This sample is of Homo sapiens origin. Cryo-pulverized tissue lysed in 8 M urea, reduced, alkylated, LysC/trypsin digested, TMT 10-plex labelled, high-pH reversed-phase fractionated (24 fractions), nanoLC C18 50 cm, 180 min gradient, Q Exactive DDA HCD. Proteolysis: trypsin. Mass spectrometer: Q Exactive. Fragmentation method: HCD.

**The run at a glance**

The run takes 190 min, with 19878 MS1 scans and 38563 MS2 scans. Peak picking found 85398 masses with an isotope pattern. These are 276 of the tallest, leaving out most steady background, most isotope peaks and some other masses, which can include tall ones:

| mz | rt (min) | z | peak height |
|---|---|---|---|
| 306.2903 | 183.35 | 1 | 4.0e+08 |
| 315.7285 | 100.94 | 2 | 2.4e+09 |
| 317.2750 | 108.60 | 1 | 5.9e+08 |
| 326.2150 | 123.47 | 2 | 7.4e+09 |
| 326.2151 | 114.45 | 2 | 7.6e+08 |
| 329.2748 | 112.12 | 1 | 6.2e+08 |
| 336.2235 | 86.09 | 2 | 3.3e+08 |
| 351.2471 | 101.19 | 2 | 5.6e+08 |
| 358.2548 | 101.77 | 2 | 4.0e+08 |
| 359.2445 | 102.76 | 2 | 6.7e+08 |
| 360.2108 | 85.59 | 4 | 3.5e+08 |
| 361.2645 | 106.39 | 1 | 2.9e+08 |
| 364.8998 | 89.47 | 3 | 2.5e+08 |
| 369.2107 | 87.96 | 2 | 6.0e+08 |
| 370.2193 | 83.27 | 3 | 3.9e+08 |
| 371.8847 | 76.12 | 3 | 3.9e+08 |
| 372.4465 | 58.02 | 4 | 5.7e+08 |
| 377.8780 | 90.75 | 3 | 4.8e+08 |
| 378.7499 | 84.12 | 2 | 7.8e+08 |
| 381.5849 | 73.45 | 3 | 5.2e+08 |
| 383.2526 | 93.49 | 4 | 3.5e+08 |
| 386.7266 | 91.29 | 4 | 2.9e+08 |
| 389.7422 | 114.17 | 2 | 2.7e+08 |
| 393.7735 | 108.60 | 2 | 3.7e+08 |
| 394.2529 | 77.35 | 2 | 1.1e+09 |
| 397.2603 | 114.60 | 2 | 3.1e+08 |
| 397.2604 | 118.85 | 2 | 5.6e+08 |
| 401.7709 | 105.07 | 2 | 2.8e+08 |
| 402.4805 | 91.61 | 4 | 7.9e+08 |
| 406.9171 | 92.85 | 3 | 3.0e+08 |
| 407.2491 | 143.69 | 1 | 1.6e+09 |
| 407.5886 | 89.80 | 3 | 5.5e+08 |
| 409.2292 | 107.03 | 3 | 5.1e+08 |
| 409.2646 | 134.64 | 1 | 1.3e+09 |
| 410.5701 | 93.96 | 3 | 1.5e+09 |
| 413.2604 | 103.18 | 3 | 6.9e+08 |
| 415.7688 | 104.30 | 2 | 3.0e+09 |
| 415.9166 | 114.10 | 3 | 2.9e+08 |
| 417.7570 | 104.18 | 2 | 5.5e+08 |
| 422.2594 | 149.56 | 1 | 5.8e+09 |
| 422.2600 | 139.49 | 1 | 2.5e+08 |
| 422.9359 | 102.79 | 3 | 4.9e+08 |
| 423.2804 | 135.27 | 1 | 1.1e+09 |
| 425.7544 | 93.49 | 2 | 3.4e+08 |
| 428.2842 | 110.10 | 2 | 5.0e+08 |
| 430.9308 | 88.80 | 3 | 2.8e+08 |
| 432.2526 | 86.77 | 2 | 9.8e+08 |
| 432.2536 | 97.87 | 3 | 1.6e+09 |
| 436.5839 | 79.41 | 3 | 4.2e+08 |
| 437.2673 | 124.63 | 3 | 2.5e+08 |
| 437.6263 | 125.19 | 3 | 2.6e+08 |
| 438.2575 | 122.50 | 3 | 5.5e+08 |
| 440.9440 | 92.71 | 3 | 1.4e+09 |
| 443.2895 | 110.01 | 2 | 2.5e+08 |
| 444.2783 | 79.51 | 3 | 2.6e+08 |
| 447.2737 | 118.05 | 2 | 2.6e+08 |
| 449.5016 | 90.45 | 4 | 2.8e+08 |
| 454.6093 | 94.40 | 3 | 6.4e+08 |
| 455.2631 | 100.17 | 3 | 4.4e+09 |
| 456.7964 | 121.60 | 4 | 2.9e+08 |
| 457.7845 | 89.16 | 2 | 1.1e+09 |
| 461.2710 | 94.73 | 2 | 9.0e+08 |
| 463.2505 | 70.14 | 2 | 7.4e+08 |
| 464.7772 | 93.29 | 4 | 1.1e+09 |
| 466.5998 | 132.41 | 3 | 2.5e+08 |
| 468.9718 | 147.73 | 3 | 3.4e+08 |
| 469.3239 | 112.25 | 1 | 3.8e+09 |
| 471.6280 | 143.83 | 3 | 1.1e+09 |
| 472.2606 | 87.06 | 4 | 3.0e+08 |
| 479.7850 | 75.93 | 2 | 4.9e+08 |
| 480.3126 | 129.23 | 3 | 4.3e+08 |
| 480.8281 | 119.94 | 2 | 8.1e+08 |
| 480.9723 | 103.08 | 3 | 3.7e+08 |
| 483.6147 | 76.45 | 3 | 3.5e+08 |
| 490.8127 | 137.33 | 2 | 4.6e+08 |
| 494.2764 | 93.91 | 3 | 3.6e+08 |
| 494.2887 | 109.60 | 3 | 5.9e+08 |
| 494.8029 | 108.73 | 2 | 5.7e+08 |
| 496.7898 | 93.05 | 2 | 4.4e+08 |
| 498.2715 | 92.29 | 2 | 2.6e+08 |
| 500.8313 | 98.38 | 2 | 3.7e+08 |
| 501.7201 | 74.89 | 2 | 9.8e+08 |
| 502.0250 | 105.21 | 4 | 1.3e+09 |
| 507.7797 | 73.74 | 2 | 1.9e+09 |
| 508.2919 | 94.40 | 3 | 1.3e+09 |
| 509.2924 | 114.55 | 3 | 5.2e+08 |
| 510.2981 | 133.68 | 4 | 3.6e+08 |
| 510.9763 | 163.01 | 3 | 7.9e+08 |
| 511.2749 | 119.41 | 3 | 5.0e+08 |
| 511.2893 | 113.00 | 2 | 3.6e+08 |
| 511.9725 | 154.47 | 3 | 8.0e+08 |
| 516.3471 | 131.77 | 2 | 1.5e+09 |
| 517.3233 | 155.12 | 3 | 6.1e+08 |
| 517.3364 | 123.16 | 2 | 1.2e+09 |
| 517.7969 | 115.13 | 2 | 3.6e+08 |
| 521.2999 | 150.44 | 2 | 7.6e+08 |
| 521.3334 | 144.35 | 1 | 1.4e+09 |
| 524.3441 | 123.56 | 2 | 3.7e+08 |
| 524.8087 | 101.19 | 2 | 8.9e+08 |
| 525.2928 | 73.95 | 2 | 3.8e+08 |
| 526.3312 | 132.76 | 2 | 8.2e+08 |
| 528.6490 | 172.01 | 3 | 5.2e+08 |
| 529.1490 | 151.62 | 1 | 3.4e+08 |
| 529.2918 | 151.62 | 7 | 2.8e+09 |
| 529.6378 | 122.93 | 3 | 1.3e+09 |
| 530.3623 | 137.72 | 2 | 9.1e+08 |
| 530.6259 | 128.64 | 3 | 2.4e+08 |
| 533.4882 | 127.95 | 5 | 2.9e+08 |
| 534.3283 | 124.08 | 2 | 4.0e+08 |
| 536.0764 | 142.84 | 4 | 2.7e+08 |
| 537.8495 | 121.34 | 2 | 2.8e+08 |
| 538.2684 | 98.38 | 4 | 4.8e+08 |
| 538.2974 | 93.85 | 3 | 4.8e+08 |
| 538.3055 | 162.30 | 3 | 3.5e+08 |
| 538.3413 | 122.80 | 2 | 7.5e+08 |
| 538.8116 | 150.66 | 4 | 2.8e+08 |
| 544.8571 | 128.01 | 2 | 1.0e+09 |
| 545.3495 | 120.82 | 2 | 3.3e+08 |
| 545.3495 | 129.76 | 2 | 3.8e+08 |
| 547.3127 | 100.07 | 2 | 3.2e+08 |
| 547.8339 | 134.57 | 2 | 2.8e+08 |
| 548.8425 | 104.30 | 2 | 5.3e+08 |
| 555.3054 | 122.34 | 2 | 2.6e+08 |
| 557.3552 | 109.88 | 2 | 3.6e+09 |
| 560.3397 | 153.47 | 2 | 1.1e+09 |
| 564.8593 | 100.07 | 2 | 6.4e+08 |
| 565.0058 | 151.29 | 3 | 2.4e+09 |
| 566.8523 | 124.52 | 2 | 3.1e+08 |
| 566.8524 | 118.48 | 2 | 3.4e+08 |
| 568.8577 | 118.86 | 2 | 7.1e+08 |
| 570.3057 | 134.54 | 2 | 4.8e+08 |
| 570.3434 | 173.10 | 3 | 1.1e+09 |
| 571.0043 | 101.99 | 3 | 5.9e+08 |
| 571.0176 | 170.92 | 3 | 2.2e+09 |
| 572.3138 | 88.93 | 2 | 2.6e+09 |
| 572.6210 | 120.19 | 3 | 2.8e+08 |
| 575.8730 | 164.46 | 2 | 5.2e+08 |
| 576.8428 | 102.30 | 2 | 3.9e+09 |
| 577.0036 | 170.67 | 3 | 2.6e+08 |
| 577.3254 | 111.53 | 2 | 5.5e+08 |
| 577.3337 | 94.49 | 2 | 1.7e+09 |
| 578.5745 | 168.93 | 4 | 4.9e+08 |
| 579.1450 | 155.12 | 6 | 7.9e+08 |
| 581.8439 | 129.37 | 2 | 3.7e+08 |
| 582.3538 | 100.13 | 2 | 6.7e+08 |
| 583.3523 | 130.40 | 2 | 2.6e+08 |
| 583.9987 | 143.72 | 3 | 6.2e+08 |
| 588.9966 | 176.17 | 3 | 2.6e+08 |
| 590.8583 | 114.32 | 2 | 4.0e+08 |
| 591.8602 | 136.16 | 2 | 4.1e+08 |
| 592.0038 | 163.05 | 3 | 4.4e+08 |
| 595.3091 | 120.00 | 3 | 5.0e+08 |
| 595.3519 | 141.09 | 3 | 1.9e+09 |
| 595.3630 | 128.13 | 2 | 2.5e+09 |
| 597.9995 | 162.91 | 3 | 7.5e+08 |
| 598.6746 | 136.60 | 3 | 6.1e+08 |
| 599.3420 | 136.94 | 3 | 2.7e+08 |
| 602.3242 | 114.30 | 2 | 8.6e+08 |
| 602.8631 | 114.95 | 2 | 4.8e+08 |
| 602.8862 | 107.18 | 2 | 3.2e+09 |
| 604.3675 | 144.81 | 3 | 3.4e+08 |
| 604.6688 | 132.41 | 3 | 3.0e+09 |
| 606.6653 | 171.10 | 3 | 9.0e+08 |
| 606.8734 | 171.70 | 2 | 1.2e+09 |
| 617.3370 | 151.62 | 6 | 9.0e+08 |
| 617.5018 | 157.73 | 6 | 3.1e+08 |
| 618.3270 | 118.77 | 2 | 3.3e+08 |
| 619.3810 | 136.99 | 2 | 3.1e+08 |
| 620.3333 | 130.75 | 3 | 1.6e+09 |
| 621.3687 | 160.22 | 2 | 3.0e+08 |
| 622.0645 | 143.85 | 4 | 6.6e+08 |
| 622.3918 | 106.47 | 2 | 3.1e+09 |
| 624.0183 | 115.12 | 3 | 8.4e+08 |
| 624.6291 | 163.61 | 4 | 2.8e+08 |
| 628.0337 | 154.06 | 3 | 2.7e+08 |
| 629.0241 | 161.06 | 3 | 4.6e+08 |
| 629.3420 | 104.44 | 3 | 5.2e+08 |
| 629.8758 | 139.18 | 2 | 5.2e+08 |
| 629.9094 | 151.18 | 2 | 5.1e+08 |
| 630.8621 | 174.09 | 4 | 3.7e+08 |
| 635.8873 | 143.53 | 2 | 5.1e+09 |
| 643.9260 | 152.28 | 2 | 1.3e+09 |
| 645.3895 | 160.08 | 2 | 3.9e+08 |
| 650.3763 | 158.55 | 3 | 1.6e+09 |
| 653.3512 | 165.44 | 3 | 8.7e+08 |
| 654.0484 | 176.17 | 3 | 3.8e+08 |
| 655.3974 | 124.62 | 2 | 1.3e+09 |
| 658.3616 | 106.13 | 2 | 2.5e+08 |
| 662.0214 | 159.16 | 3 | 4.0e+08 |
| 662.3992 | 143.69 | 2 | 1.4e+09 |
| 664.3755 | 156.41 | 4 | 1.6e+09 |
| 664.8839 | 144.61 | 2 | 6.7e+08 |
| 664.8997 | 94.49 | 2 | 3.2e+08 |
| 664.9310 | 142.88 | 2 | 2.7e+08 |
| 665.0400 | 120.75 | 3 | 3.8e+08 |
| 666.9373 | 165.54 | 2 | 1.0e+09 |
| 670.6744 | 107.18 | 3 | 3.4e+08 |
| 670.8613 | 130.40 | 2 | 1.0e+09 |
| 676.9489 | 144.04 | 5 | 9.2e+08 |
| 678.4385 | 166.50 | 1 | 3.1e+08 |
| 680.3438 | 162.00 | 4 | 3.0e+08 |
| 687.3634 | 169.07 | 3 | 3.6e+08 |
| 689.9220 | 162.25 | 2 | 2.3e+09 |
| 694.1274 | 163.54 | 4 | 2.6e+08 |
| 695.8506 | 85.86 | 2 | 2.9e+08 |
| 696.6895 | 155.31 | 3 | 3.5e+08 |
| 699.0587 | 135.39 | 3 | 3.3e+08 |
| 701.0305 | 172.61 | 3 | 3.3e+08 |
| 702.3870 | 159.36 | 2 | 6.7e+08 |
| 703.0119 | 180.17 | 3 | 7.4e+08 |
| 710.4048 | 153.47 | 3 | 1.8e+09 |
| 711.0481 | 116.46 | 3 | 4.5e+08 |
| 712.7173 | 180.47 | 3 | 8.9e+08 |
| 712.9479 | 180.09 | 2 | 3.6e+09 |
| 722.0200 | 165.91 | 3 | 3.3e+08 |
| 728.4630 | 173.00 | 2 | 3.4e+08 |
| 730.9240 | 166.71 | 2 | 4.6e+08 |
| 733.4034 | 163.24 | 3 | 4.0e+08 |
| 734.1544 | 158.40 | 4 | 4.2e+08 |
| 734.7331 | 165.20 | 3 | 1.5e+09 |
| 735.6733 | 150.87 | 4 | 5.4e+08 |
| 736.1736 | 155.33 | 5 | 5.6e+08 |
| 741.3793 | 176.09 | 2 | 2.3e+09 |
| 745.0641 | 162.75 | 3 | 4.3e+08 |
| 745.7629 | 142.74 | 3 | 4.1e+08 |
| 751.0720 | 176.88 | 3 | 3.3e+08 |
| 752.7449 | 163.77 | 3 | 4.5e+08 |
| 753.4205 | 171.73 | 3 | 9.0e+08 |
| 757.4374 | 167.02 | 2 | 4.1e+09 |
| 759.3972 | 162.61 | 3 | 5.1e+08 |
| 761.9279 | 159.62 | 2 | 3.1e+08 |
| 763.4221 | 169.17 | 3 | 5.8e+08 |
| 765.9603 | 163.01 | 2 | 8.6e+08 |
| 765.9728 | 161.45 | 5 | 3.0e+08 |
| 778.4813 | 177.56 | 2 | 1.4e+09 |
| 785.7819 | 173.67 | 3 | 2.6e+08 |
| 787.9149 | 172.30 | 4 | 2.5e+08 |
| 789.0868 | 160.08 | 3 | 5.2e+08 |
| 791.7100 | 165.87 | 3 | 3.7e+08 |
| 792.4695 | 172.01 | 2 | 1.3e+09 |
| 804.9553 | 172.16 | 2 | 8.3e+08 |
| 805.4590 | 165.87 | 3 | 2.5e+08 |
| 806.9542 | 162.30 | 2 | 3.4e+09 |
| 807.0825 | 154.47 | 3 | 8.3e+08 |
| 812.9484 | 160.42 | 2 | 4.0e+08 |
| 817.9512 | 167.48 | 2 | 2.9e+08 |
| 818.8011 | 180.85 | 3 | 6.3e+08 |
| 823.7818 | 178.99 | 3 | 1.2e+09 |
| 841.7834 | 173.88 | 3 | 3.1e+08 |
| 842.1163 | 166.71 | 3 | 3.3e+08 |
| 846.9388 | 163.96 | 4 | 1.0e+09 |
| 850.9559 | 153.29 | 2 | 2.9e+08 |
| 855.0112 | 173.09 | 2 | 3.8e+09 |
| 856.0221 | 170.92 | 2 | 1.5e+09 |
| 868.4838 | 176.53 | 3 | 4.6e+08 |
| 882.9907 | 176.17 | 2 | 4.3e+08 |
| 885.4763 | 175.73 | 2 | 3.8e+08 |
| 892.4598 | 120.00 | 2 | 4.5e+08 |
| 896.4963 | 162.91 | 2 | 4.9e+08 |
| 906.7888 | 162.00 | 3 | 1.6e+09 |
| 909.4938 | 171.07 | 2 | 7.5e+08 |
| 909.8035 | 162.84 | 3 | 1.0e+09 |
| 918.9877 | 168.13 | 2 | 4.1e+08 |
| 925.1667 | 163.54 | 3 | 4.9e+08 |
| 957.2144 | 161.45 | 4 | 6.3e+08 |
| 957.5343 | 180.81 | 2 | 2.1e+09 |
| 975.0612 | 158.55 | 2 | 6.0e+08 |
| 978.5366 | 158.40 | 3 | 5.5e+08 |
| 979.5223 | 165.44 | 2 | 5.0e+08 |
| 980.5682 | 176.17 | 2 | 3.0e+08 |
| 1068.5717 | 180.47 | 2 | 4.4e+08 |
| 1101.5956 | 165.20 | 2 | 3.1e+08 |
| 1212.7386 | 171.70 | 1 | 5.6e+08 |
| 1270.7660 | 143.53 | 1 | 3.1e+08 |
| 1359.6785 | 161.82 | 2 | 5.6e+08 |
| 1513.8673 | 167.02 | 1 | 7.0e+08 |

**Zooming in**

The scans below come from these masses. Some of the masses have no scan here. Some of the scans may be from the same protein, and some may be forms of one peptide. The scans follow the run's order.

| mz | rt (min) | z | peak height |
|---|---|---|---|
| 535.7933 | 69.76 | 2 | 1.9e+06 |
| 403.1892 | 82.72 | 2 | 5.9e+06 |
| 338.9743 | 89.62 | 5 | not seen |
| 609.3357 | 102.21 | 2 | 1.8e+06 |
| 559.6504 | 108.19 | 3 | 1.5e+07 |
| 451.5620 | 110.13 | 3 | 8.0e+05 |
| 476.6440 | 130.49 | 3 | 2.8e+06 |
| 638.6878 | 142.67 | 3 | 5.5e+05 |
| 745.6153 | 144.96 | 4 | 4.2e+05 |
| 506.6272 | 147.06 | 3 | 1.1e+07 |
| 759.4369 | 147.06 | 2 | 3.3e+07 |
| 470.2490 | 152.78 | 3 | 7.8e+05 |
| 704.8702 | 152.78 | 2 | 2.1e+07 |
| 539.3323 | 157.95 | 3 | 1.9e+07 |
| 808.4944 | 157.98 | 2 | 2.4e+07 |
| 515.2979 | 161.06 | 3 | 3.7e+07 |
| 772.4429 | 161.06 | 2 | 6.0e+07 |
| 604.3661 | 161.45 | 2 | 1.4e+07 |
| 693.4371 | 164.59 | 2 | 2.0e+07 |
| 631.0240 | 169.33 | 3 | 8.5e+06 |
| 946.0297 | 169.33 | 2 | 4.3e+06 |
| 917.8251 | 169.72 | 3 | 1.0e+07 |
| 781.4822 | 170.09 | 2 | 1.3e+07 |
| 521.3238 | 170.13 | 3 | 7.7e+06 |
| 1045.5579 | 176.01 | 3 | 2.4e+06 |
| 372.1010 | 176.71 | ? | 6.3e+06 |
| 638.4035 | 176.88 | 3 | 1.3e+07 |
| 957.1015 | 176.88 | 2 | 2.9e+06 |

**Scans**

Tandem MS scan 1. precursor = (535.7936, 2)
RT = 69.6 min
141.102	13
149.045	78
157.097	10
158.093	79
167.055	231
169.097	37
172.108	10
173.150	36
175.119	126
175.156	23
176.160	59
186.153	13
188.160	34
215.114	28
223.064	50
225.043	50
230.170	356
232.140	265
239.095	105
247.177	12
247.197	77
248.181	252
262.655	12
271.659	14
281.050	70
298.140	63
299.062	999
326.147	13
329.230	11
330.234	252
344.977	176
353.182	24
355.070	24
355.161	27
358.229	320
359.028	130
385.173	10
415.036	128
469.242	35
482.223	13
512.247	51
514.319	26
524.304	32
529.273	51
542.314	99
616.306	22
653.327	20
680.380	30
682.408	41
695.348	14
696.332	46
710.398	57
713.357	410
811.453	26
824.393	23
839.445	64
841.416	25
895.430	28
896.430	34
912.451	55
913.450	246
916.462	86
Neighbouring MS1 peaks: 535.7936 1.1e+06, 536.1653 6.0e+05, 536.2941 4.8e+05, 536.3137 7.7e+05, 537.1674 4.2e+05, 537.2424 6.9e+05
Ranking:
1. (+229.16)-QPSPAEGR: confident
Source protein: Methionine--tRNA ligase, cytoplasmic (MARS1, P56192)
Peak annotations:
ion	m/z
y1	175.119
y2	232.140
y5	529.273
y6	616.306
y7	713.357
b1	358.229
b3	542.314
b5	710.398
b6	839.445
y1-NH3	158.093
y2-NH3	215.114
y5-NH3	512.247
y7-H2O	695.348
y7-NH3	696.332
b3-H2O	524.304
a1	330.234
a3	514.319
a5	682.408
a6	811.453
PAE internal	298.140
PSPA internal	353.182
PAEG internal	355.161
SPAE internal	385.173
PSPAE internal	482.223
tag ion	230.170

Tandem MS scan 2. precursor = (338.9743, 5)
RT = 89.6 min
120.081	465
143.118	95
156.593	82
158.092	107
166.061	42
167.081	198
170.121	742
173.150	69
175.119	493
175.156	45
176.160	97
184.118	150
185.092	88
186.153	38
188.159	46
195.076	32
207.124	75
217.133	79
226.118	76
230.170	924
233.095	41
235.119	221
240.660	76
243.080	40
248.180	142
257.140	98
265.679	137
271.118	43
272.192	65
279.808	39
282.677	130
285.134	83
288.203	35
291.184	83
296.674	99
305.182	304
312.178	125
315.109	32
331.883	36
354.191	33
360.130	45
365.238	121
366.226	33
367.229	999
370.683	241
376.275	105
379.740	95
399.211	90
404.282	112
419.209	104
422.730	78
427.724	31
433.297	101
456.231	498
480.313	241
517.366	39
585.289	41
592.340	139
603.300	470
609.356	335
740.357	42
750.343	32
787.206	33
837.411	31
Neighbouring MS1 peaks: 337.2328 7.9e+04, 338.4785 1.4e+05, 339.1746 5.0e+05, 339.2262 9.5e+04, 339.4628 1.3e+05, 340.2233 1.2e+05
Ranking:
1. (+229.16)-HLEMNPHFGSHR: confident
Source protein: ATP-dependent RNA helicase A (DHX9, Q08211)
Peak annotations:
ion	m/z
y1	175.119
y2	312.178
y2++	156.593
y3	399.211
y4	456.231
y5	603.300
y6	740.357
y6++	370.683
y7	837.411
y7++	419.209
y7+++	279.808
b1	367.229
b1++	184.118
b2	480.313
b2++	240.660
b3	609.356
b3++	305.182
b5++	427.724
y1-NH3	158.092
y5-H2O	585.289
PH-CO internal	207.124
PH internal	235.119
HF-CO internal	257.140
HF internal	285.134
F immonium	120.081
tag ion	230.170

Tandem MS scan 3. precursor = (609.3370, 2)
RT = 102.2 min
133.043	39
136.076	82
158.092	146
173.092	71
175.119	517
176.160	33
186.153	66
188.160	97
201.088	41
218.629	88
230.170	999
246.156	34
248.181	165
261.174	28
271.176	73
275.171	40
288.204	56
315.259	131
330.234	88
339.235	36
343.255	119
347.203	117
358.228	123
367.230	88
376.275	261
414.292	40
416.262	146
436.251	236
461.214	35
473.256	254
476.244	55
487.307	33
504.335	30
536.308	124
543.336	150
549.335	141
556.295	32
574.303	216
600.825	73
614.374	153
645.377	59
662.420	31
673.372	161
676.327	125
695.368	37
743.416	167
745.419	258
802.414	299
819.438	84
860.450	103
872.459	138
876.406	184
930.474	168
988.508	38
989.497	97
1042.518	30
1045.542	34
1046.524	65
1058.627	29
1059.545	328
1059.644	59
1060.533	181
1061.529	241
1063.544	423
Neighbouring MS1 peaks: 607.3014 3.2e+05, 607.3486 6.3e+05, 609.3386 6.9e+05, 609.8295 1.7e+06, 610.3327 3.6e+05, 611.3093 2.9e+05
Ranking:
1. (+229.16)-QDTVEQLR: confident
Source protein: Methionine--tRNA ligase, cytoplasmic (MARS1, P56192)
Peak annotations:
ion	m/z
y1	175.119
y2	288.204
y3	416.262
y6	745.419
y7	860.450
b1	358.228
b2	473.256
b3	574.303
b4	673.372
b5	802.414
b6	930.474
y1-NH3	158.092
y2-NH3	271.176
b3-H2O	556.295
a1	330.234
a4	645.377
precursor-NH3++	600.825
tag ion	230.170

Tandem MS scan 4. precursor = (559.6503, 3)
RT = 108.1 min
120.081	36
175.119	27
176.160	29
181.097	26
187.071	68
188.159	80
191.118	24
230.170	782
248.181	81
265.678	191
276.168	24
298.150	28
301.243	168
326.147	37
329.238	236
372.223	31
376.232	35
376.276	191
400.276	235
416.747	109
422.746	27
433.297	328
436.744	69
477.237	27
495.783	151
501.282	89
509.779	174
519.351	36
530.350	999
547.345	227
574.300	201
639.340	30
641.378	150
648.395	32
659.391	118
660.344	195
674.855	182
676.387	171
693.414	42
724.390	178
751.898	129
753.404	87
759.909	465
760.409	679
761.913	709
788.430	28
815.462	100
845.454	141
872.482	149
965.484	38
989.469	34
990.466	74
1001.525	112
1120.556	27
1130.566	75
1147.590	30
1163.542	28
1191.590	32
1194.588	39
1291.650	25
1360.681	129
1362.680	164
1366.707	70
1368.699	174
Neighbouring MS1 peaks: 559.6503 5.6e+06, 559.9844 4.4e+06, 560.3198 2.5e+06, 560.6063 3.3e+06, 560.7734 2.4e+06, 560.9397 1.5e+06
Ranking:
1. (+229.16)-VAFERGEEPGK(+229.16): confident
Source protein: ATP-dependent RNA helicase A (DHX9, Q08211)
Peak annotations:
ion	m/z
y1	376.276
y2	433.297
y3	530.350
y3++	265.678
y4	659.391
y5	788.430
y6	845.454
y7++	501.282
y9++	639.340
y10++	674.855
b1	329.238
b2	400.276
b3	547.345
b4	676.387
b5++	416.747
b7++	509.779
b8	1147.590
b8++	574.300
y4-H2O	641.378
b5-NH3	815.462
b6-NH3	872.482
b6-NH3++	436.744
b7-NH3	1001.525
b8-NH3	1130.566
a1	301.243
a3	519.351
a4	648.395
GE internal	187.071
F immonium	120.081
tag ion	230.170

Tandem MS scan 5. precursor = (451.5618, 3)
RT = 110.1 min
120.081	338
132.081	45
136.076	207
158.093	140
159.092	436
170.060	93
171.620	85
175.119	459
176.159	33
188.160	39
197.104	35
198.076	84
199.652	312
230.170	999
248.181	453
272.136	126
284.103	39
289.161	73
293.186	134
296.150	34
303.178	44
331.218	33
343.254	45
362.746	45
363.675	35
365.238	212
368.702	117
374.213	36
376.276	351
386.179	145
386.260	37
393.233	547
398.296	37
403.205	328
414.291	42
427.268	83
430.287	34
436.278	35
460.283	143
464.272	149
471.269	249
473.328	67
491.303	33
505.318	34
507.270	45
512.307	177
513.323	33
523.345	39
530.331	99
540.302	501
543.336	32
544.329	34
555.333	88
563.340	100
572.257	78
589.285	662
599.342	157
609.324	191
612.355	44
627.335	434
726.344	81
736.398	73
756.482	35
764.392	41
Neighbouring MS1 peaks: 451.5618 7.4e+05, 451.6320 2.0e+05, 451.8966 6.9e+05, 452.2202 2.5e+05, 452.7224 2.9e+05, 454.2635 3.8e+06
Ranking:
1. (+229.16)-YFSHWNNR: confident
Source protein: Glutaminyl-peptide cyclotransferase (QPCT, Q16769)
Peak annotations:
ion	m/z
y1	175.119
y2	289.161
y3	403.205
y4	589.285
y5	726.344
y5++	363.675
b1	393.233
b2	540.302
b3	627.335
b4	764.392
y1-NH3	158.093
y2-NH3	272.136
y3-NH3	386.179
y4-NH3	572.257
b3-H2O	609.324
a1	365.238
a2	512.307
a3	599.342
a4	736.398
F immonium	120.081
Y immonium	136.076
W immonium	159.092
tag ion	230.170

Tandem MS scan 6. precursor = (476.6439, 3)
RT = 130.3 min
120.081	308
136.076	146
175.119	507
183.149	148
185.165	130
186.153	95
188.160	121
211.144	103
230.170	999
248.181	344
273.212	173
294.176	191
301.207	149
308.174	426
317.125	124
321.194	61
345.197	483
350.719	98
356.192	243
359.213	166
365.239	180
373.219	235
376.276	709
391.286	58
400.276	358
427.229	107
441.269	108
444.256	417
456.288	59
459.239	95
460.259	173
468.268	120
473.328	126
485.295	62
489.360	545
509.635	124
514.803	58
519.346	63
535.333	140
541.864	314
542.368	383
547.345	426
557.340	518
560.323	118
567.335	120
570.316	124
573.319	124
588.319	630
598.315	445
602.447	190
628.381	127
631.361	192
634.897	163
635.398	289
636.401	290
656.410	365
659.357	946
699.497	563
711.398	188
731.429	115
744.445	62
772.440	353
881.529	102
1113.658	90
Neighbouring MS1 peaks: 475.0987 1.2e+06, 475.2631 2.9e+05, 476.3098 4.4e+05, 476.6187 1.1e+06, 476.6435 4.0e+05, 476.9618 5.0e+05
Ranking:
1. (+229.16)-DNRIPLLK(+229.16) at M+1: confident
Source protein: Lysophospholipase D GDPD1 (GDPD1, Q8N9F7)
Peak annotations:
ion	m/z
y1	376.276
y2	489.360
y3	602.447
y4	699.497
y7++	541.864
b1	345.197
b2	459.239
b3++	308.174
b3-NH3	598.315
b4-NH3	711.398
tag ion	230.170
y7++ M+1	542.368

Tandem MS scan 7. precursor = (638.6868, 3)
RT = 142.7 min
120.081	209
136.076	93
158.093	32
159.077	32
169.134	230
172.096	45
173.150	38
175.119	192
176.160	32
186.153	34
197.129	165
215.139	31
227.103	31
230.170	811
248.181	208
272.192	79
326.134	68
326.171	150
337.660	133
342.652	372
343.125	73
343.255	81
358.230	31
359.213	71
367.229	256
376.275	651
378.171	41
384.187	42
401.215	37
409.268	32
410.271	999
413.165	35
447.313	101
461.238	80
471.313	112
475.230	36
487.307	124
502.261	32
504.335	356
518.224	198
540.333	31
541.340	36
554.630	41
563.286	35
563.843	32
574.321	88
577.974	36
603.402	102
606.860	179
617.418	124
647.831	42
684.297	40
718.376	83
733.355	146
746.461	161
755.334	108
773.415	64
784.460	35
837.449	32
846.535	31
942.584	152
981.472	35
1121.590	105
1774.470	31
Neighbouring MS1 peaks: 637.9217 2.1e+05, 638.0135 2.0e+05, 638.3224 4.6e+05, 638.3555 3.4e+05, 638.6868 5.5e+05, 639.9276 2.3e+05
Ranking: unknown

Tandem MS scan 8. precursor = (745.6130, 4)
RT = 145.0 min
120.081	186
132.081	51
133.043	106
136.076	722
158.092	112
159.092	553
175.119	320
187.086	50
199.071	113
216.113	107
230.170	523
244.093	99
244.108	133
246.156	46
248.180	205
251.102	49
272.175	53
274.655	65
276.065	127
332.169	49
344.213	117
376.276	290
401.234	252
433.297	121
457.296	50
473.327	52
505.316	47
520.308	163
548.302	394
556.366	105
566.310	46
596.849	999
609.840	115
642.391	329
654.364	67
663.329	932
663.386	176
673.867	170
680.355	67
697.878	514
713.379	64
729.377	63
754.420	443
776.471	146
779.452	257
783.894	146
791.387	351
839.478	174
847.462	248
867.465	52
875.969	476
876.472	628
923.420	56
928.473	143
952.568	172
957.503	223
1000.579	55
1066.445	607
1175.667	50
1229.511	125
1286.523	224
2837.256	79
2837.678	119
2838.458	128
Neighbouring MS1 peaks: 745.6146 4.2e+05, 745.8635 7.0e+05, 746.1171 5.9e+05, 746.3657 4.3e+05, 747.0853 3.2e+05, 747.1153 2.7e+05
Ranking:
1. (+229.16)-NGFDQC(+57.02)DYGWLSDASVRHPVTVAR: confident
Source protein: Versican core protein (VCAN, P13611)
Peak annotations:
ion	m/z
y1	175.119
y2	246.156
y6	642.391
y7	779.452
y11++	596.849
y12++	654.364
y13++	697.878
y14++	754.420
y15++	847.462
y16++	875.969
y17++	957.503
b1	344.213
b2	401.234
b3	548.302
b4	663.329
b5	791.387
b7	1066.445
b8	1229.511
b9	1286.523
y1-NH3	158.092
y11-NH3	1175.667
y16-NH3++	867.465
a3	520.308
GW-CO internal	216.113
DQ internal	244.093
GW internal	244.108
C(+57.02)D internal	276.065
F immonium	120.081
C(cam) immonium	133.043
Y immonium	136.076
W immonium	159.092
tag ion	230.170
y16++ M+1	876.472

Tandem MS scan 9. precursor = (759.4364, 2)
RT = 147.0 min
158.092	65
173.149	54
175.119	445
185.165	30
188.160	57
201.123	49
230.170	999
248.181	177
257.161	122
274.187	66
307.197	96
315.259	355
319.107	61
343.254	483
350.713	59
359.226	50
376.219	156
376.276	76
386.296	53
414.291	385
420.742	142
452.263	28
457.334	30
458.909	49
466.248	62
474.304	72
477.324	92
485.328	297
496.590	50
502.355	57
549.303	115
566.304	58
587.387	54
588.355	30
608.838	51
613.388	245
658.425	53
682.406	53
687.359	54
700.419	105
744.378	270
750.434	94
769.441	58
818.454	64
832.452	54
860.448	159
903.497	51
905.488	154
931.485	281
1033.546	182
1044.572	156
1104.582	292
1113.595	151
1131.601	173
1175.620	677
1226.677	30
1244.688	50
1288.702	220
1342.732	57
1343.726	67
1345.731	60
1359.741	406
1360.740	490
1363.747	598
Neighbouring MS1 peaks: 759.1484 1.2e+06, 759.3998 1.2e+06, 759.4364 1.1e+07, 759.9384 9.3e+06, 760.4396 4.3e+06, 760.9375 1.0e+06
Ranking:
1. (+229.16)-LAAQSC(+57.02)ALSLVR: confident
Source protein: ATP-dependent RNA helicase A (DHX9, Q08211)
Peak annotations:
ion	m/z
y1	175.119
y2	274.187
y4	474.304
y5	587.387
y6	658.425
y7	818.454
y8	905.488
y9	1033.546
y10	1104.582
y11	1175.620
b1	343.254
b2	414.291
b3	485.328
b4	613.388
b5	700.419
b6	860.448
b7	931.485
b8	1044.572
b9	1131.601
b10	1244.688
y1-NH3	158.092
y2-NH3	257.161
b5-H2O	682.406
b9-H2O	1113.595
b10-H2O	1226.677
a1	315.259
a2	386.296
a3	457.334
a6	832.452
a7	903.497
precursor-H2O++	750.434
LS internal	201.123
SC(+57.02)A internal	319.107
tag ion	230.170

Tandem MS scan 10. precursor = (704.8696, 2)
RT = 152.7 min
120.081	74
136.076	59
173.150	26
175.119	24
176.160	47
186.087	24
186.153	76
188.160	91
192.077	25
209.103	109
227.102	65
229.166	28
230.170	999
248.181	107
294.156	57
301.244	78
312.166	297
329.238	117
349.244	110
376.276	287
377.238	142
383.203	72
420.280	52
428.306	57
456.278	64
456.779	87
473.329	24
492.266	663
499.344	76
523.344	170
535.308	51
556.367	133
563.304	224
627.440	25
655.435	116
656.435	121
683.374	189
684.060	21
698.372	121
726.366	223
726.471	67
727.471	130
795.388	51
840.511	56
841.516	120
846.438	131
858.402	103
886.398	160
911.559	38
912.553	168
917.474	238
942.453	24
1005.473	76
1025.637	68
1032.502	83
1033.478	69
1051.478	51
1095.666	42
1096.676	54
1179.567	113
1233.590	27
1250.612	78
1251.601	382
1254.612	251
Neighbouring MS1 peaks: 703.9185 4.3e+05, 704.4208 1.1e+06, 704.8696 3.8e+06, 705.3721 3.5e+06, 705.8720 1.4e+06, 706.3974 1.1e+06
Ranking:
1. (+229.16)-FDAYC(+57.02)FK(+229.16): confident
Source protein: Versican core protein (VCAN, P13611)
Peak annotations:
ion	m/z
y1	376.276
y2	523.344
y3	683.374
y4	846.438
y5	917.474
y6	1032.502
b1	377.238
b2	492.266
b3	563.304
b4	726.366
b5	886.398
a1	349.244
a3	535.308
a4	698.372
a5	858.402
F immonium	120.081
Y immonium	136.076
tag ion	230.170

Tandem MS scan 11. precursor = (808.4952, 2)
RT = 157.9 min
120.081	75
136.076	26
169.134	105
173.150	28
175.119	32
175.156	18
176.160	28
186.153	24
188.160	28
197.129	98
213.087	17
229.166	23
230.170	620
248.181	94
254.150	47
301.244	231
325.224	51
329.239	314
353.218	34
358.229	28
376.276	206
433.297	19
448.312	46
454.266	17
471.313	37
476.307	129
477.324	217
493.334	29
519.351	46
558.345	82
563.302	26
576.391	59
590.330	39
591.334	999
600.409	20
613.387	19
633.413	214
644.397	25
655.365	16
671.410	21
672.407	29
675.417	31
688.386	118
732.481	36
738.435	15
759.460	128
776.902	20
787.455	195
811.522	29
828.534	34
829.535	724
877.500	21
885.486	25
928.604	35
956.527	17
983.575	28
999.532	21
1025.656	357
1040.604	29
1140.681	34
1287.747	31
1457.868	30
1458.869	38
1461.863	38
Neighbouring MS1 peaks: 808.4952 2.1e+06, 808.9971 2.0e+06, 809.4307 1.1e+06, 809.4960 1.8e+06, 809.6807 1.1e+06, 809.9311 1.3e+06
Ranking:
1. (+229.16)-VFDPVPVGVTK(+229.16): confident
Source protein: ATP-dependent RNA helicase A (DHX9, Q08211)
Peak annotations:
ion	m/z
y1	376.276
y2	477.324
y3	576.391
y4	633.413
y5	732.481
y6	829.535
y7	928.604
y8	1025.656
y9	1140.681
y10	1287.747
b1	329.239
b2	476.307
b3	591.334
b4	688.386
b5	787.455
b7	983.575
b8	1040.604
y5-NH3++	358.229
y6-H2O	811.522
a1	301.244
a2	448.312
a5	759.460
PV-CO internal	169.134
PV internal	197.129
DP internal	213.087
PVG internal	254.150
VPVG internal	353.218
PVGVT internal	454.266
F immonium	120.081
tag ion	230.170

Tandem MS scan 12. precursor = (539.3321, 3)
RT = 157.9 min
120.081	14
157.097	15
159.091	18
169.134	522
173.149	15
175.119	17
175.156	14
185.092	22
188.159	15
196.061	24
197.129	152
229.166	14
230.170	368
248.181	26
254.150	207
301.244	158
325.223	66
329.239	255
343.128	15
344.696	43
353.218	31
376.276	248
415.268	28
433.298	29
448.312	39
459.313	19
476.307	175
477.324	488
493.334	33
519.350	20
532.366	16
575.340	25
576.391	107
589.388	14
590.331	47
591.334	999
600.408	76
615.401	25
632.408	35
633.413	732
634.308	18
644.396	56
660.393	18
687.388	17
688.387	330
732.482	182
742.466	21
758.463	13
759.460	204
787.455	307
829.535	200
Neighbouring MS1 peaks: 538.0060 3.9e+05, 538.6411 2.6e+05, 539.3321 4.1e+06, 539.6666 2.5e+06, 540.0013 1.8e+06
Same neutral mass as scan 11, in a different charge state and at about the same time. Shared peaks include that scan's b4, b5, y1, y2, y3, y4, y5 and y6.
Ranking:
1. (+229.16)-VFDPVPVGVTK(+229.16): confident
Source protein: ATP-dependent RNA helicase A (DHX9, Q08211)
Peak annotations:
ion	m/z
y1	376.276
y2	477.324
y3	576.391
y4	633.413
y5	732.482
y6	829.535
y6++	415.268
b1	329.239
b2	476.307
b3	591.334
b4	688.387
b5	787.455
y2-H2O	459.313
y4-H2O	615.401
a1	301.244
a2	448.312
a4	660.393
a5	759.460
VG internal	157.097
PV-CO internal	169.134
PV internal	197.129
PVG internal	254.150
VPVG internal	353.218
F immonium	120.081
tag ion	230.170

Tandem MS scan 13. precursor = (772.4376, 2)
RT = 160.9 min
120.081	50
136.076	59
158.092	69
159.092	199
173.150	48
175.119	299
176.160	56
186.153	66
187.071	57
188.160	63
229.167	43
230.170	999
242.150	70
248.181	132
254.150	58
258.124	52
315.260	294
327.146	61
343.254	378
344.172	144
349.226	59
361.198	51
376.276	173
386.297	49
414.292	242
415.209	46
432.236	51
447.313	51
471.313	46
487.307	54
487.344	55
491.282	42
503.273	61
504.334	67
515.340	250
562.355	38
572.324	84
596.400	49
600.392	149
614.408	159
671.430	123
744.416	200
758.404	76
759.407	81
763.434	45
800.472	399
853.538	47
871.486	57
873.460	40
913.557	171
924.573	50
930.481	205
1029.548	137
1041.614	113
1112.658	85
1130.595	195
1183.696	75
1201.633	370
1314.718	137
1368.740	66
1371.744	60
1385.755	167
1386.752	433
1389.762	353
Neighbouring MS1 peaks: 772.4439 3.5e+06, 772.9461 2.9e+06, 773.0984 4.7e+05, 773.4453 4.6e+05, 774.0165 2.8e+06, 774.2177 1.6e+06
Ranking:
1. (+229.16)-LATVGELQAAWR: probable
Source protein: Versican core protein (VCAN, P13611)
Peak annotations:
ion	m/z
y1	175.119
y2	361.198
y3	432.236
y4	503.273
y6	744.416
y7	873.460
y8	930.481
y9	1029.548
y10	1130.595
y11	1201.633
b1	343.254
b2	414.292
b3	515.340
b4	614.408
b5	671.430
b6	800.472
b7	913.557
b8	1041.614
b9	1112.658
b10	1183.696
y1-NH3	158.092
y2-NH3	344.172
y3-NH3	415.209
b4-H2O	596.400
a1	315.260
a2	386.297
a3	487.344
precursor-H2O++	763.434
GE internal	187.071
LQ internal	242.150
AW internal	258.124
W immonium	159.092
tag ion	230.170

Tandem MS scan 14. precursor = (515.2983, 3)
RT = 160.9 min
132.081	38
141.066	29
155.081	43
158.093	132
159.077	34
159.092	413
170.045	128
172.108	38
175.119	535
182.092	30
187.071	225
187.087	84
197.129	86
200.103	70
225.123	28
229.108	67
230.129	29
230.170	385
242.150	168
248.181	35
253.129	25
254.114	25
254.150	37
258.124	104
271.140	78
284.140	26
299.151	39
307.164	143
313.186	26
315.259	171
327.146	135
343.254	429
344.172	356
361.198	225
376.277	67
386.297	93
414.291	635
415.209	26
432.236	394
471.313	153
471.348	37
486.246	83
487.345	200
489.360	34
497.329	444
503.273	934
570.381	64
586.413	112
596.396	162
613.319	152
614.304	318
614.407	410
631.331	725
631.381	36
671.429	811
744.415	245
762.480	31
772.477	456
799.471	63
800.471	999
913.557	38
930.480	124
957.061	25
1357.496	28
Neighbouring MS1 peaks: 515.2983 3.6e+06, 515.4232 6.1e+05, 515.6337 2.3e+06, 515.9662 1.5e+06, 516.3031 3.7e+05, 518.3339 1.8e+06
The same neutral mass as scan 13, at another charge and at about the same time. The peaks in common include scan 13's b6, b7, y1, y2, y3, y4, y6 and y8.
Ranking:
1. (+229.16)-LATVGELQAAWR: confident
Source protein: Versican core protein (VCAN, P13611)
Peak annotations:
ion	m/z
y1	175.119
y2	361.198
y3	432.236
y4	503.273
y5	631.331
y6	744.415
y8	930.480
b1	343.254
b2	414.291
b4	614.407
b5	671.429
b6	800.471
b7	913.557
y1-NH3	158.093
y2-NH3	344.172
y3-NH3	415.209
y4-NH3	486.246
y5-NH3	614.304
b3-H2O	497.329
b4-H2O	596.396
a1	315.259
a2	386.297
a3	487.345
a4	586.413
a6	772.477
GE-CO internal	159.077
QA-CO internal	172.108
GE internal	187.071
QA internal	200.103
AW-CO internal	230.129
LQ internal	242.150
AW internal	258.124
QAA internal	271.140
LQA internal	313.186
W immonium	159.092
tag ion	230.170

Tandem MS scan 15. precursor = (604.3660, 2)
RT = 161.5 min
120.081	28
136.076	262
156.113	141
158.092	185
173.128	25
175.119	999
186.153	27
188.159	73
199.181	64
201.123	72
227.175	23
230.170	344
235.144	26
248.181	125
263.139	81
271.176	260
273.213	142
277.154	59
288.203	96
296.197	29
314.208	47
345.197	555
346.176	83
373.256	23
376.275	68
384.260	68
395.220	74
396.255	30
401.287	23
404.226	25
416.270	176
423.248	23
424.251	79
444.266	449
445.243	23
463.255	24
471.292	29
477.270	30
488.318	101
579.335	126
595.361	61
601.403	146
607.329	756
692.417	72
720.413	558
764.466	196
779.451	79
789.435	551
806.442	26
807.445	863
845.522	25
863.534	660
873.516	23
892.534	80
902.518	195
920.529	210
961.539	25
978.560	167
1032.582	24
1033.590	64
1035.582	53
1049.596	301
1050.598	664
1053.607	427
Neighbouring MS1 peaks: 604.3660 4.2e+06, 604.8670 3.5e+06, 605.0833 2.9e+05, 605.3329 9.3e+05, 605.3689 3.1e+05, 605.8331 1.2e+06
Ranking:
1. (+229.16)-DVYLSLLR: probable
2. (+229.16)-DVYISLIR: unlikely
Leucine and isoleucine cannot be told apart here.
Source protein: Vam6/Vps39-like protein (VPS39, Q96JC1) (or a close relative)
Peak annotations for the first candidate:
ion	m/z
y1	175.119
y2	288.203
y3	401.287
y4	488.318
y5	601.403
y6	764.466
y7	863.534
b1	345.197
b2	444.266
b3	607.329
b4	720.413
b5	807.445
b6	920.529
y1-NH3	158.092
y2-NH3	271.176
y3-NH3	384.260
y4-NH3	471.292
y7-H2O	845.522
b5-H2O	789.435
b6-H2O	902.518
a2	416.270
a3	579.335
a4	692.417
a5	779.451
a6	892.534
precursor-H2O++	595.361
LS-CO internal	173.128
LL-CO internal	199.181
LS internal	201.123
LL internal	227.175
VY-CO internal	235.144
VY internal	263.139
YL internal	277.154
LSL-H2O internal	296.197
LSL internal	314.208
VYLS internal	463.255
YLSL internal	477.270
Y immonium	136.076
tag ion	230.170

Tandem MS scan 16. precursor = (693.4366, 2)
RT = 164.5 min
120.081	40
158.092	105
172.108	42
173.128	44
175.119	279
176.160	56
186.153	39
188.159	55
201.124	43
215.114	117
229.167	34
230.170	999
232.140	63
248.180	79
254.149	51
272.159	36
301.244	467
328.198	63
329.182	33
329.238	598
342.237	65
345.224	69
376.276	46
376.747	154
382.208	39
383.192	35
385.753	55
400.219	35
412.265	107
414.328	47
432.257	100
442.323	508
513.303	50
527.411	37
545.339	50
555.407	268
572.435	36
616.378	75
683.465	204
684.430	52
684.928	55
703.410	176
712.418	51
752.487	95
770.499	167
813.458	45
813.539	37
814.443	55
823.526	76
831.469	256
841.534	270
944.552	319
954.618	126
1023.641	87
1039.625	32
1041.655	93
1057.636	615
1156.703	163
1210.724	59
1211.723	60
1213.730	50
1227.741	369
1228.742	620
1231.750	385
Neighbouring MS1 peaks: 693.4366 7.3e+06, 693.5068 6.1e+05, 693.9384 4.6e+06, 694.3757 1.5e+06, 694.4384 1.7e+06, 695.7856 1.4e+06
Ranking:
1. (+229.16)-VLLQSALSLGR: confident
Source protein: RUN and FYVE domain-containing protein 1 (RUFY1, Q96T51)
Peak annotations:
ion	m/z
y1	175.119
y2	232.140
y3	345.224
y4	432.257
y5	545.339
y6	616.378
y7	703.410
y8	831.469
y9	944.552
y10	1057.636
b1	329.238
b2	442.323
b3	555.407
b4	683.465
b5	770.499
b6	841.534
b7	954.618
b8	1041.655
y1-NH3	158.092
y2-NH3	215.114
y3-NH3	328.198
y8-H2O	813.458
y8-NH3	814.443
y10-H2O	1039.625
b5-H2O	752.487
b6-H2O	823.526
b8-H2O	1023.641
a1	301.244
a2	414.328
a3	527.411
a6	813.539
precursor-H2O++	684.430
precursor-NH3++	684.928
LS-CO internal	173.128
LS internal	201.124
SAL-H2O internal	254.149
SAL internal	272.159
LQS internal	329.182
LQSA internal	400.219
tag ion	230.170

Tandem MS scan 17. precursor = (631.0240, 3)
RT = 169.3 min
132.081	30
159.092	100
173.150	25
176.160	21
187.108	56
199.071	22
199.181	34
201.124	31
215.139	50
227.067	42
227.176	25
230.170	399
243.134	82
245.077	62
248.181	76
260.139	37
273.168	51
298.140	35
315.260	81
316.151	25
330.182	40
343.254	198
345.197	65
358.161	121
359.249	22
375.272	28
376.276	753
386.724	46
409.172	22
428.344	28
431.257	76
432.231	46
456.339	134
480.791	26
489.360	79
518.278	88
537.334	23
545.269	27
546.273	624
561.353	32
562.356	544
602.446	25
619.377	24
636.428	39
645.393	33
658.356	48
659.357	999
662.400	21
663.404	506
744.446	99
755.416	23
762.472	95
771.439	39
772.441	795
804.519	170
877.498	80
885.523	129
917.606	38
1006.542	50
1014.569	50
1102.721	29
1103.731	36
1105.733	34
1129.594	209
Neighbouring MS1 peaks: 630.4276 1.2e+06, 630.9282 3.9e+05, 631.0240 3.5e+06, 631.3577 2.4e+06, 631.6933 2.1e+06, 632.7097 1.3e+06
Ranking:
1. (+229.16)-DSNLLLEDVTWK(+229.16): confident
Source protein: Pyruvate dehydrogenase phosphatase regulatory subunit, mitochondrial (PDPR, Q8NCN5)
Peak annotations:
ion	m/z
y1	376.276
y2	562.356
y3	663.404
y4	762.472
y5	877.498
y6	1006.542
b1	345.197
b2	432.231
b3	546.273
b4	659.357
b5	772.441
b6	885.523
b7	1014.569
b8	1129.594
y1-NH3	359.249
y2-NH3++	273.168
y3-H2O	645.393
b5-NH3	755.416
a3	518.278
a5	744.446
LL-CO internal	199.181
VT internal	201.124
LE-CO internal	215.139
ED-H2O internal	227.067
LL internal	227.176
LE internal	243.134
ED internal	245.077
DVT-H2O internal	298.140
DVT internal	316.151
LED internal	358.161
W immonium	159.092
tag ion	230.170

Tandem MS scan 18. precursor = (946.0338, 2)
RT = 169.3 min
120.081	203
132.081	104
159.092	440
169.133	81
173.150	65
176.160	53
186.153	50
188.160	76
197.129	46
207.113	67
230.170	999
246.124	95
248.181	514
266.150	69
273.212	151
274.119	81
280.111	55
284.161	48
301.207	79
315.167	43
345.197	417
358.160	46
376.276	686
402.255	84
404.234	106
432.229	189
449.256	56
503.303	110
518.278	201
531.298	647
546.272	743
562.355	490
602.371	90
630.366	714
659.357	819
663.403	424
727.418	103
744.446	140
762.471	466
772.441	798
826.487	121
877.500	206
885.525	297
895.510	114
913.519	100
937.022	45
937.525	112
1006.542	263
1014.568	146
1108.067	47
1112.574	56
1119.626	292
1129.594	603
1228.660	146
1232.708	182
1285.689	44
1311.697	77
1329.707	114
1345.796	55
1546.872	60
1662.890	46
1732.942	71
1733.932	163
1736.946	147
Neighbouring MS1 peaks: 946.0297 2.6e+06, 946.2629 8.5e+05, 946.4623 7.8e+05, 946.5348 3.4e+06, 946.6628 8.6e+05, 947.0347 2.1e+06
The same neutral mass as scan 17, in a different charge state and at about the same time. Shared peaks include scan 17's b7, b8, y1, y2, y3, y4, y5 and y6.
Ranking:
1. (+229.16)-DSNLLLEDVTWK(+229.16): confident
Source protein: Pyruvate dehydrogenase phosphatase regulatory subunit, mitochondrial (PDPR, Q8NCN5)
Peak annotations:
ion	m/z
y1	376.276
y2	562.355
y3	663.403
y4	762.471
y5	877.500
y6	1006.542
y7	1119.626
y8	1232.708
y9	1345.796
y11	1546.872
b1	345.197
b2	432.229
b3	546.272
b4	659.357
b5	772.441
b6	885.525
b7	1014.568
b8	1129.594
b9	1228.660
b10	1329.707
b8-NH3	1112.574
b10-H2O	1311.697
a2	404.234
a3	518.278
a5	744.446
precursor-H2O++	937.022
precursor-NH3++	937.525
SNL internal	315.167
LED internal	358.160
W immonium	159.092
tag ion	230.170

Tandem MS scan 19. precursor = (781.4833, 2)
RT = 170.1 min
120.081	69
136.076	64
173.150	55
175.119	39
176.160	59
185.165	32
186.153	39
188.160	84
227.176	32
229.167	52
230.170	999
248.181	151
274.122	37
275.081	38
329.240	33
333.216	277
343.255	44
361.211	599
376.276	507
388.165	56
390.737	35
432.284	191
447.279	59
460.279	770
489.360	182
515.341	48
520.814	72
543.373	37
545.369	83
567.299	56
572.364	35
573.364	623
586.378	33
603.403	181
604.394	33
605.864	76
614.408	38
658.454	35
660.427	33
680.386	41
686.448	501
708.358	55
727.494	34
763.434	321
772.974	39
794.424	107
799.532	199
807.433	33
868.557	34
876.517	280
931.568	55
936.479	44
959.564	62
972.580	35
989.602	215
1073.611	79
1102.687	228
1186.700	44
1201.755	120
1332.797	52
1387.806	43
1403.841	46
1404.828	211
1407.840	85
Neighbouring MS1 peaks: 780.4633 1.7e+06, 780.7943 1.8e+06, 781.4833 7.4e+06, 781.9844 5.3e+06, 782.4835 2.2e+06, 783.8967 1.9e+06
Ranking:
1. (+229.16)-MVILLC(+57.02)NLK(+229.16): confident
Source protein: Aminoacyl tRNA synthase complex-interacting multifunctional protein 1 (AIMP1, Q12904)
Peak annotations:
ion	m/z
y1	376.276
y2	489.360
y3	603.403
y4	763.434
y5	876.517
y6	989.602
y7	1102.687
y8	1201.755
b1	361.211
b2	460.279
b3	573.364
b4	686.448
b5	799.532
b6	959.564
b7	1073.611
b8	1186.700
y3-NH3	586.378
y6-NH3	972.580
a1	333.216
a2	432.284
a3	545.369
a4	658.454
a6	931.568
precursor-NH3++	772.974
IL internal	227.176
LC(+57.02) internal	274.122
C(+57.02)N internal	275.081
LC(+57.02)N internal	388.165
tag ion	230.170

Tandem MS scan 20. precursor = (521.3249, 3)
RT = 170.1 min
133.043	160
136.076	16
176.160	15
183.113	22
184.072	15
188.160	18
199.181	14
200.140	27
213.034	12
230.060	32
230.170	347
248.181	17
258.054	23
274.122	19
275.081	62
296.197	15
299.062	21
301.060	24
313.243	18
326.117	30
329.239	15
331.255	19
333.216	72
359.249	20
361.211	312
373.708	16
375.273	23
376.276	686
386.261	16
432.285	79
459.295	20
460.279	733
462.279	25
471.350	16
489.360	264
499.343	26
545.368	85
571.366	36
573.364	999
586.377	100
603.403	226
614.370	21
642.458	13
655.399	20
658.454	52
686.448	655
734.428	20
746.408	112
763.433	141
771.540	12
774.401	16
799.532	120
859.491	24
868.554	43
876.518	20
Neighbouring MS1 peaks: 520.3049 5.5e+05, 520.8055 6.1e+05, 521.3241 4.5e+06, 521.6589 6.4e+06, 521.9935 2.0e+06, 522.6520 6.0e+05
The same neutral mass as scan 19, in a different charge state and at about the same time. Shared peaks include that scan's b3, b4, b5, y1, y2, y3, y4 and y5.
Ranking:
1. (+229.16)-MVILLC(+57.02)NLK(+229.16): confident
Source protein: Aminoacyl tRNA synthase complex-interacting multifunctional protein 1 (AIMP1, Q12904)
Peak annotations:
ion	m/z
y1	376.276
y2	489.360
y3	603.403
y4	763.433
y5	876.518
b1	361.211
b2	460.279
b3	573.364
b4	686.448
b5	799.532
y1-NH3	359.249
y2-H2O	471.350
y3-NH3	586.377
y4-NH3	746.408
y4-NH3++	373.708
y5-NH3	859.491
a1	333.216
a2	432.285
a3	545.368
a4	658.454
a5	771.540
LC(+57.02) internal	274.122
C(+57.02)N internal	275.081
C(cam) immonium	133.043
tag ion	230.170

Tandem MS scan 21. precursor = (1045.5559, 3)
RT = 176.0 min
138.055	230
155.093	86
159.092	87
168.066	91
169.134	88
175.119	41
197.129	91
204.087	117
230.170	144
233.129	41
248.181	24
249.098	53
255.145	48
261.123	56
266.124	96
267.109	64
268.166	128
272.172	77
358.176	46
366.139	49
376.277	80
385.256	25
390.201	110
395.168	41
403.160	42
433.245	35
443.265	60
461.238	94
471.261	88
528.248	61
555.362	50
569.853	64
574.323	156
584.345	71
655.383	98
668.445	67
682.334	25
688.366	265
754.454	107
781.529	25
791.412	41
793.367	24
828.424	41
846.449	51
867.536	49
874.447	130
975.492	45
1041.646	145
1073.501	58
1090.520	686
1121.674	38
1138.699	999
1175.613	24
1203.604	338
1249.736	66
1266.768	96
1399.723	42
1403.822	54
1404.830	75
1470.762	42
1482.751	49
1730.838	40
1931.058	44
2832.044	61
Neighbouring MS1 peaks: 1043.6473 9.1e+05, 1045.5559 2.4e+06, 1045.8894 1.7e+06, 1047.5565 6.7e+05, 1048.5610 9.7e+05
Ranking:
1. (+229.16)-C(+57.02)ALNWTDIPVAMEHQPPYIIAVLPR at M+1: confident
Source protein: Vam6/Vps39-like protein (VPS39, Q96JC1)
Peak annotations:
ion	m/z
y1	175.119
y2	272.172
y3	385.256
y5	555.362
y6	668.445
y7	781.529
y9	1041.646
y10	1138.699
y10++	569.853
y11	1266.768
y12	1403.822
y17	1931.058
b1	390.201
b2	461.238
b3	574.323
b4	688.366
b5	874.447
b6	975.492
b7	1090.520
b8	1203.604
b10	1399.723
b11	1470.762
b13	1730.838
y2-NH3	255.145
y10-NH3	1121.674
y11-NH3	1249.736
b7-NH3	1073.501
a2	433.245
a5	846.449
a8	1175.613
PV-CO internal	169.134
PV internal	197.129
PY-CO internal	233.129
EH-H2O internal	249.098
PY internal	261.123
HQ internal	266.124
EH internal	267.109
PVA internal	268.166
PPY internal	358.176
EHQ internal	395.168
WTD internal	403.160
PPYI internal	471.261
PVAME internal	528.248
PPYII internal	584.345
PPYIIA internal	655.383
W immonium	159.092
tag ion	230.170
y12 M+1	1404.830

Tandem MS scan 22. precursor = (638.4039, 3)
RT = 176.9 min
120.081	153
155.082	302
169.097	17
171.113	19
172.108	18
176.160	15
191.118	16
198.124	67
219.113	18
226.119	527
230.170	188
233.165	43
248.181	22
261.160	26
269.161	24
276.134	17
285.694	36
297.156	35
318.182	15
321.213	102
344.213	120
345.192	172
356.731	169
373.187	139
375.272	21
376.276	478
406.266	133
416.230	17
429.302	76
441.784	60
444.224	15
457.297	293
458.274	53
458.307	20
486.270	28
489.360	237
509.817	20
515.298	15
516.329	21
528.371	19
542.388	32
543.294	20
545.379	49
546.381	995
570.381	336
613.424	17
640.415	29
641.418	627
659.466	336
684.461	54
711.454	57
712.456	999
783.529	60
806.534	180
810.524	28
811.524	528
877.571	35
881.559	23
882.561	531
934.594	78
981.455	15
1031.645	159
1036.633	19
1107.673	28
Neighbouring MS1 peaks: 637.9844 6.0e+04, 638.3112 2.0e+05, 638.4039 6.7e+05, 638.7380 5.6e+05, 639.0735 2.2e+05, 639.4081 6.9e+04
Ranking:
1. (+229.16)-NLIAAVAPGAFLGLK(+229.16): confident
Source protein: Insulin-like growth factor-binding protein complex acid labile subunit (IGFALS, P35858)
Peak annotations:
ion	m/z
y1	376.276
y2	489.360
y3	546.381
y4	659.466
y5	806.534
y6	877.571
y7	934.594
y8	1031.645
y8++	516.329
b1	344.213
b2	457.297
b3	570.381
b4	641.418
b5	712.456
b6	811.524
b7	882.561
b9	1036.633
b10	1107.673
y3-H2O	528.371
a2	429.302
a3	542.388
a4	613.424
a5	684.461
a6	783.529
PG internal	155.082
AP internal	169.097
AV internal	171.113
AF-CO internal	191.118
AF internal	219.113
APG internal	226.119
FL-CO internal	233.165
FL internal	261.160
GAF internal	276.134
APGA internal	297.156
FLG internal	318.182
PGAF internal	373.187
PGAFL internal	486.270
PGAFLG internal	543.294
F immonium	120.081
tag ion	230.170

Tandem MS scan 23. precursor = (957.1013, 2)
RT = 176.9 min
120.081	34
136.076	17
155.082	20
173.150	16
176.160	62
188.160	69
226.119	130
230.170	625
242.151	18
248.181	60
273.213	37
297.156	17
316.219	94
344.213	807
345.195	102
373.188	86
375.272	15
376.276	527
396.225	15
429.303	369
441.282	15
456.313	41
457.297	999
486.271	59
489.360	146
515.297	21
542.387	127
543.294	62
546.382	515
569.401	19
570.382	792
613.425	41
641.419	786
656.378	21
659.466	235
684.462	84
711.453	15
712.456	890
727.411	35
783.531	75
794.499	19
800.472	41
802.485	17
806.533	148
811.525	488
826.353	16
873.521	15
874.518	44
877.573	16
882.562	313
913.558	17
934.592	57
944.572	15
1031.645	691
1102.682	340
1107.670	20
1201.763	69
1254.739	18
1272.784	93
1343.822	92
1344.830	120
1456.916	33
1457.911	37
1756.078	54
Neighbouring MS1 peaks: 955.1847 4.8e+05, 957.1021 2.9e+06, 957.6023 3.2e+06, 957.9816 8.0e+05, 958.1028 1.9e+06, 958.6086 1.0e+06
The same neutral mass as scan 22, at another charge and at about the same time. The peaks in common include that scan's y1, y2, y3, y4, y5, y6, y7 and y8.
Ranking:
1. (+229.16)-NLIAAVAPGAFLGLK(+229.16): confident
Source protein: Insulin-like growth factor-binding protein complex acid labile subunit (IGFALS, P35858)
Peak annotations:
ion	m/z
y1	376.276
y2	489.360
y3	546.382
y4	659.466
y5	806.533
y6	877.573
y7	934.592
y8	1031.645
y9	1102.682
y11	1272.784
y12	1343.822
y13	1456.916
b1	344.213
b2	457.297
b3	570.382
b4	641.419
b5	712.456
b6	811.525
b7	882.562
b10	1107.670
b11	1254.739
b6-NH3	794.499
a1	316.219
a2	429.303
a3	542.387
a4	613.425
a5	684.462
a6	783.531
PG internal	155.082
APG internal	226.119
AAV internal	242.151
APGA internal	297.156
PGAF internal	373.188
PGAFL internal	486.271
PGAFLG internal	543.294
F immonium	120.081
tag ion	230.170
y12 M+1	1344.830
y13 M+1	1457.911

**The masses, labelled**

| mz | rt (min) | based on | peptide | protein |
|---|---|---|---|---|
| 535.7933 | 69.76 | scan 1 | (+229.16)-QPSPAEGR | MARS1 |
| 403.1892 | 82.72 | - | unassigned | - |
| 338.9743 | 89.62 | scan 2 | (+229.16)-HLEMNPHFGSHR | DHX9 |
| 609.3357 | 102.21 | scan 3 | (+229.16)-QDTVEQLR | MARS1 |
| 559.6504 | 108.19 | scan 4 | (+229.16)-VAFERGEEPGK(+229.16) | DHX9 |
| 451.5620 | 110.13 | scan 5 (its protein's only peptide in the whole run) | (+229.16)-YFSHWNNR | QPCT (rests on one peptide) |
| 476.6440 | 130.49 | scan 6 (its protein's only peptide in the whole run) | (+229.16)-DNRIPLLK(+229.16) at M+1 | GDPD1 (rests on one peptide) |
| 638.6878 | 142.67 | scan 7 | unassigned | - |
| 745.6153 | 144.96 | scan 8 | (+229.16)-NGFDQC(+57.02)DYGWLSDASVRHPVTVAR | VCAN |
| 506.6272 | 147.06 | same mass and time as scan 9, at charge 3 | (+229.16)-LAAQSC(+57.02)ALSLVR | DHX9 |
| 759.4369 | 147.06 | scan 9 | (+229.16)-LAAQSC(+57.02)ALSLVR | DHX9 |
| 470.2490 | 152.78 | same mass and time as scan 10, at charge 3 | (+229.16)-FDAYC(+57.02)FK(+229.16) | VCAN |
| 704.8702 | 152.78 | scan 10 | (+229.16)-FDAYC(+57.02)FK(+229.16) | VCAN |
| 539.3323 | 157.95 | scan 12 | (+229.16)-VFDPVPVGVTK(+229.16) | DHX9 |
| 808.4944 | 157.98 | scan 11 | (+229.16)-VFDPVPVGVTK(+229.16) | DHX9 |
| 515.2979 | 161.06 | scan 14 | (+229.16)-LATVGELQAAWR | VCAN |
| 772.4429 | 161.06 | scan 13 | (+229.16)-LATVGELQAAWR | VCAN |
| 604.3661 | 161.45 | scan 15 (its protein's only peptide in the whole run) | (+229.16)-DVYLSLLR | VPS39 (or a close relative) (rests on one peptide) |
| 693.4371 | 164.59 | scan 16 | (+229.16)-VLLQSALSLGR | RUFY1 |
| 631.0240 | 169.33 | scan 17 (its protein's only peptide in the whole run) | (+229.16)-DSNLLLEDVTWK(+229.16) | PDPR (rests on one peptide) |
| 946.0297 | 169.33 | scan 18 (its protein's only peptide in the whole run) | (+229.16)-DSNLLLEDVTWK(+229.16) | PDPR (rests on one peptide) |
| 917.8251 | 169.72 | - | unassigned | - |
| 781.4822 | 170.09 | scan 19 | (+229.16)-MVILLC(+57.02)NLK(+229.16) | AIMP1 |
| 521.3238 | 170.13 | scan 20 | (+229.16)-MVILLC(+57.02)NLK(+229.16) | AIMP1 |
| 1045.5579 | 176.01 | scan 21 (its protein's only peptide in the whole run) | (+229.16)-C(+57.02)ALNWTDIPVAMEHQPPYIIAVLPR at M+1 | VPS39 (rests on one peptide) |
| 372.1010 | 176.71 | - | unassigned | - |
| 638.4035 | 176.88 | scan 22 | (+229.16)-NLIAAVAPGAFLGLK(+229.16) | IGFALS |
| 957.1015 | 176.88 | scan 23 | (+229.16)-NLIAAVAPGAFLGLK(+229.16) | IGFALS |

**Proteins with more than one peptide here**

- Scans 1 and 3: 2 peptides of Methionine--tRNA ligase, cytoplasmic (MARS1, P56192). These scans cover residues 207-214 and 381-388 of its 900 residues.
- Scans 2, 4, 9, 11 and 12: 4 peptides of ATP-dependent RNA helicase A (DHX9, Q08211). These scans cover residues 237-248, 457-467, 669-680 and 698-708 of its 1270 residues.
- Scans 8, 10, 13 and 14: 3 peptides of Versican core protein (VCAN, P13611). These scans cover residues 277-312 and 341-347 of its 3396 residues.
- Scans 15 and 21: 2 peptides of Vam6/Vps39-like protein (VPS39, Q96JC1). These scans cover residues 239-263 and 736-743 of its 886 residues. 1 of the peptides could also come from a close relative.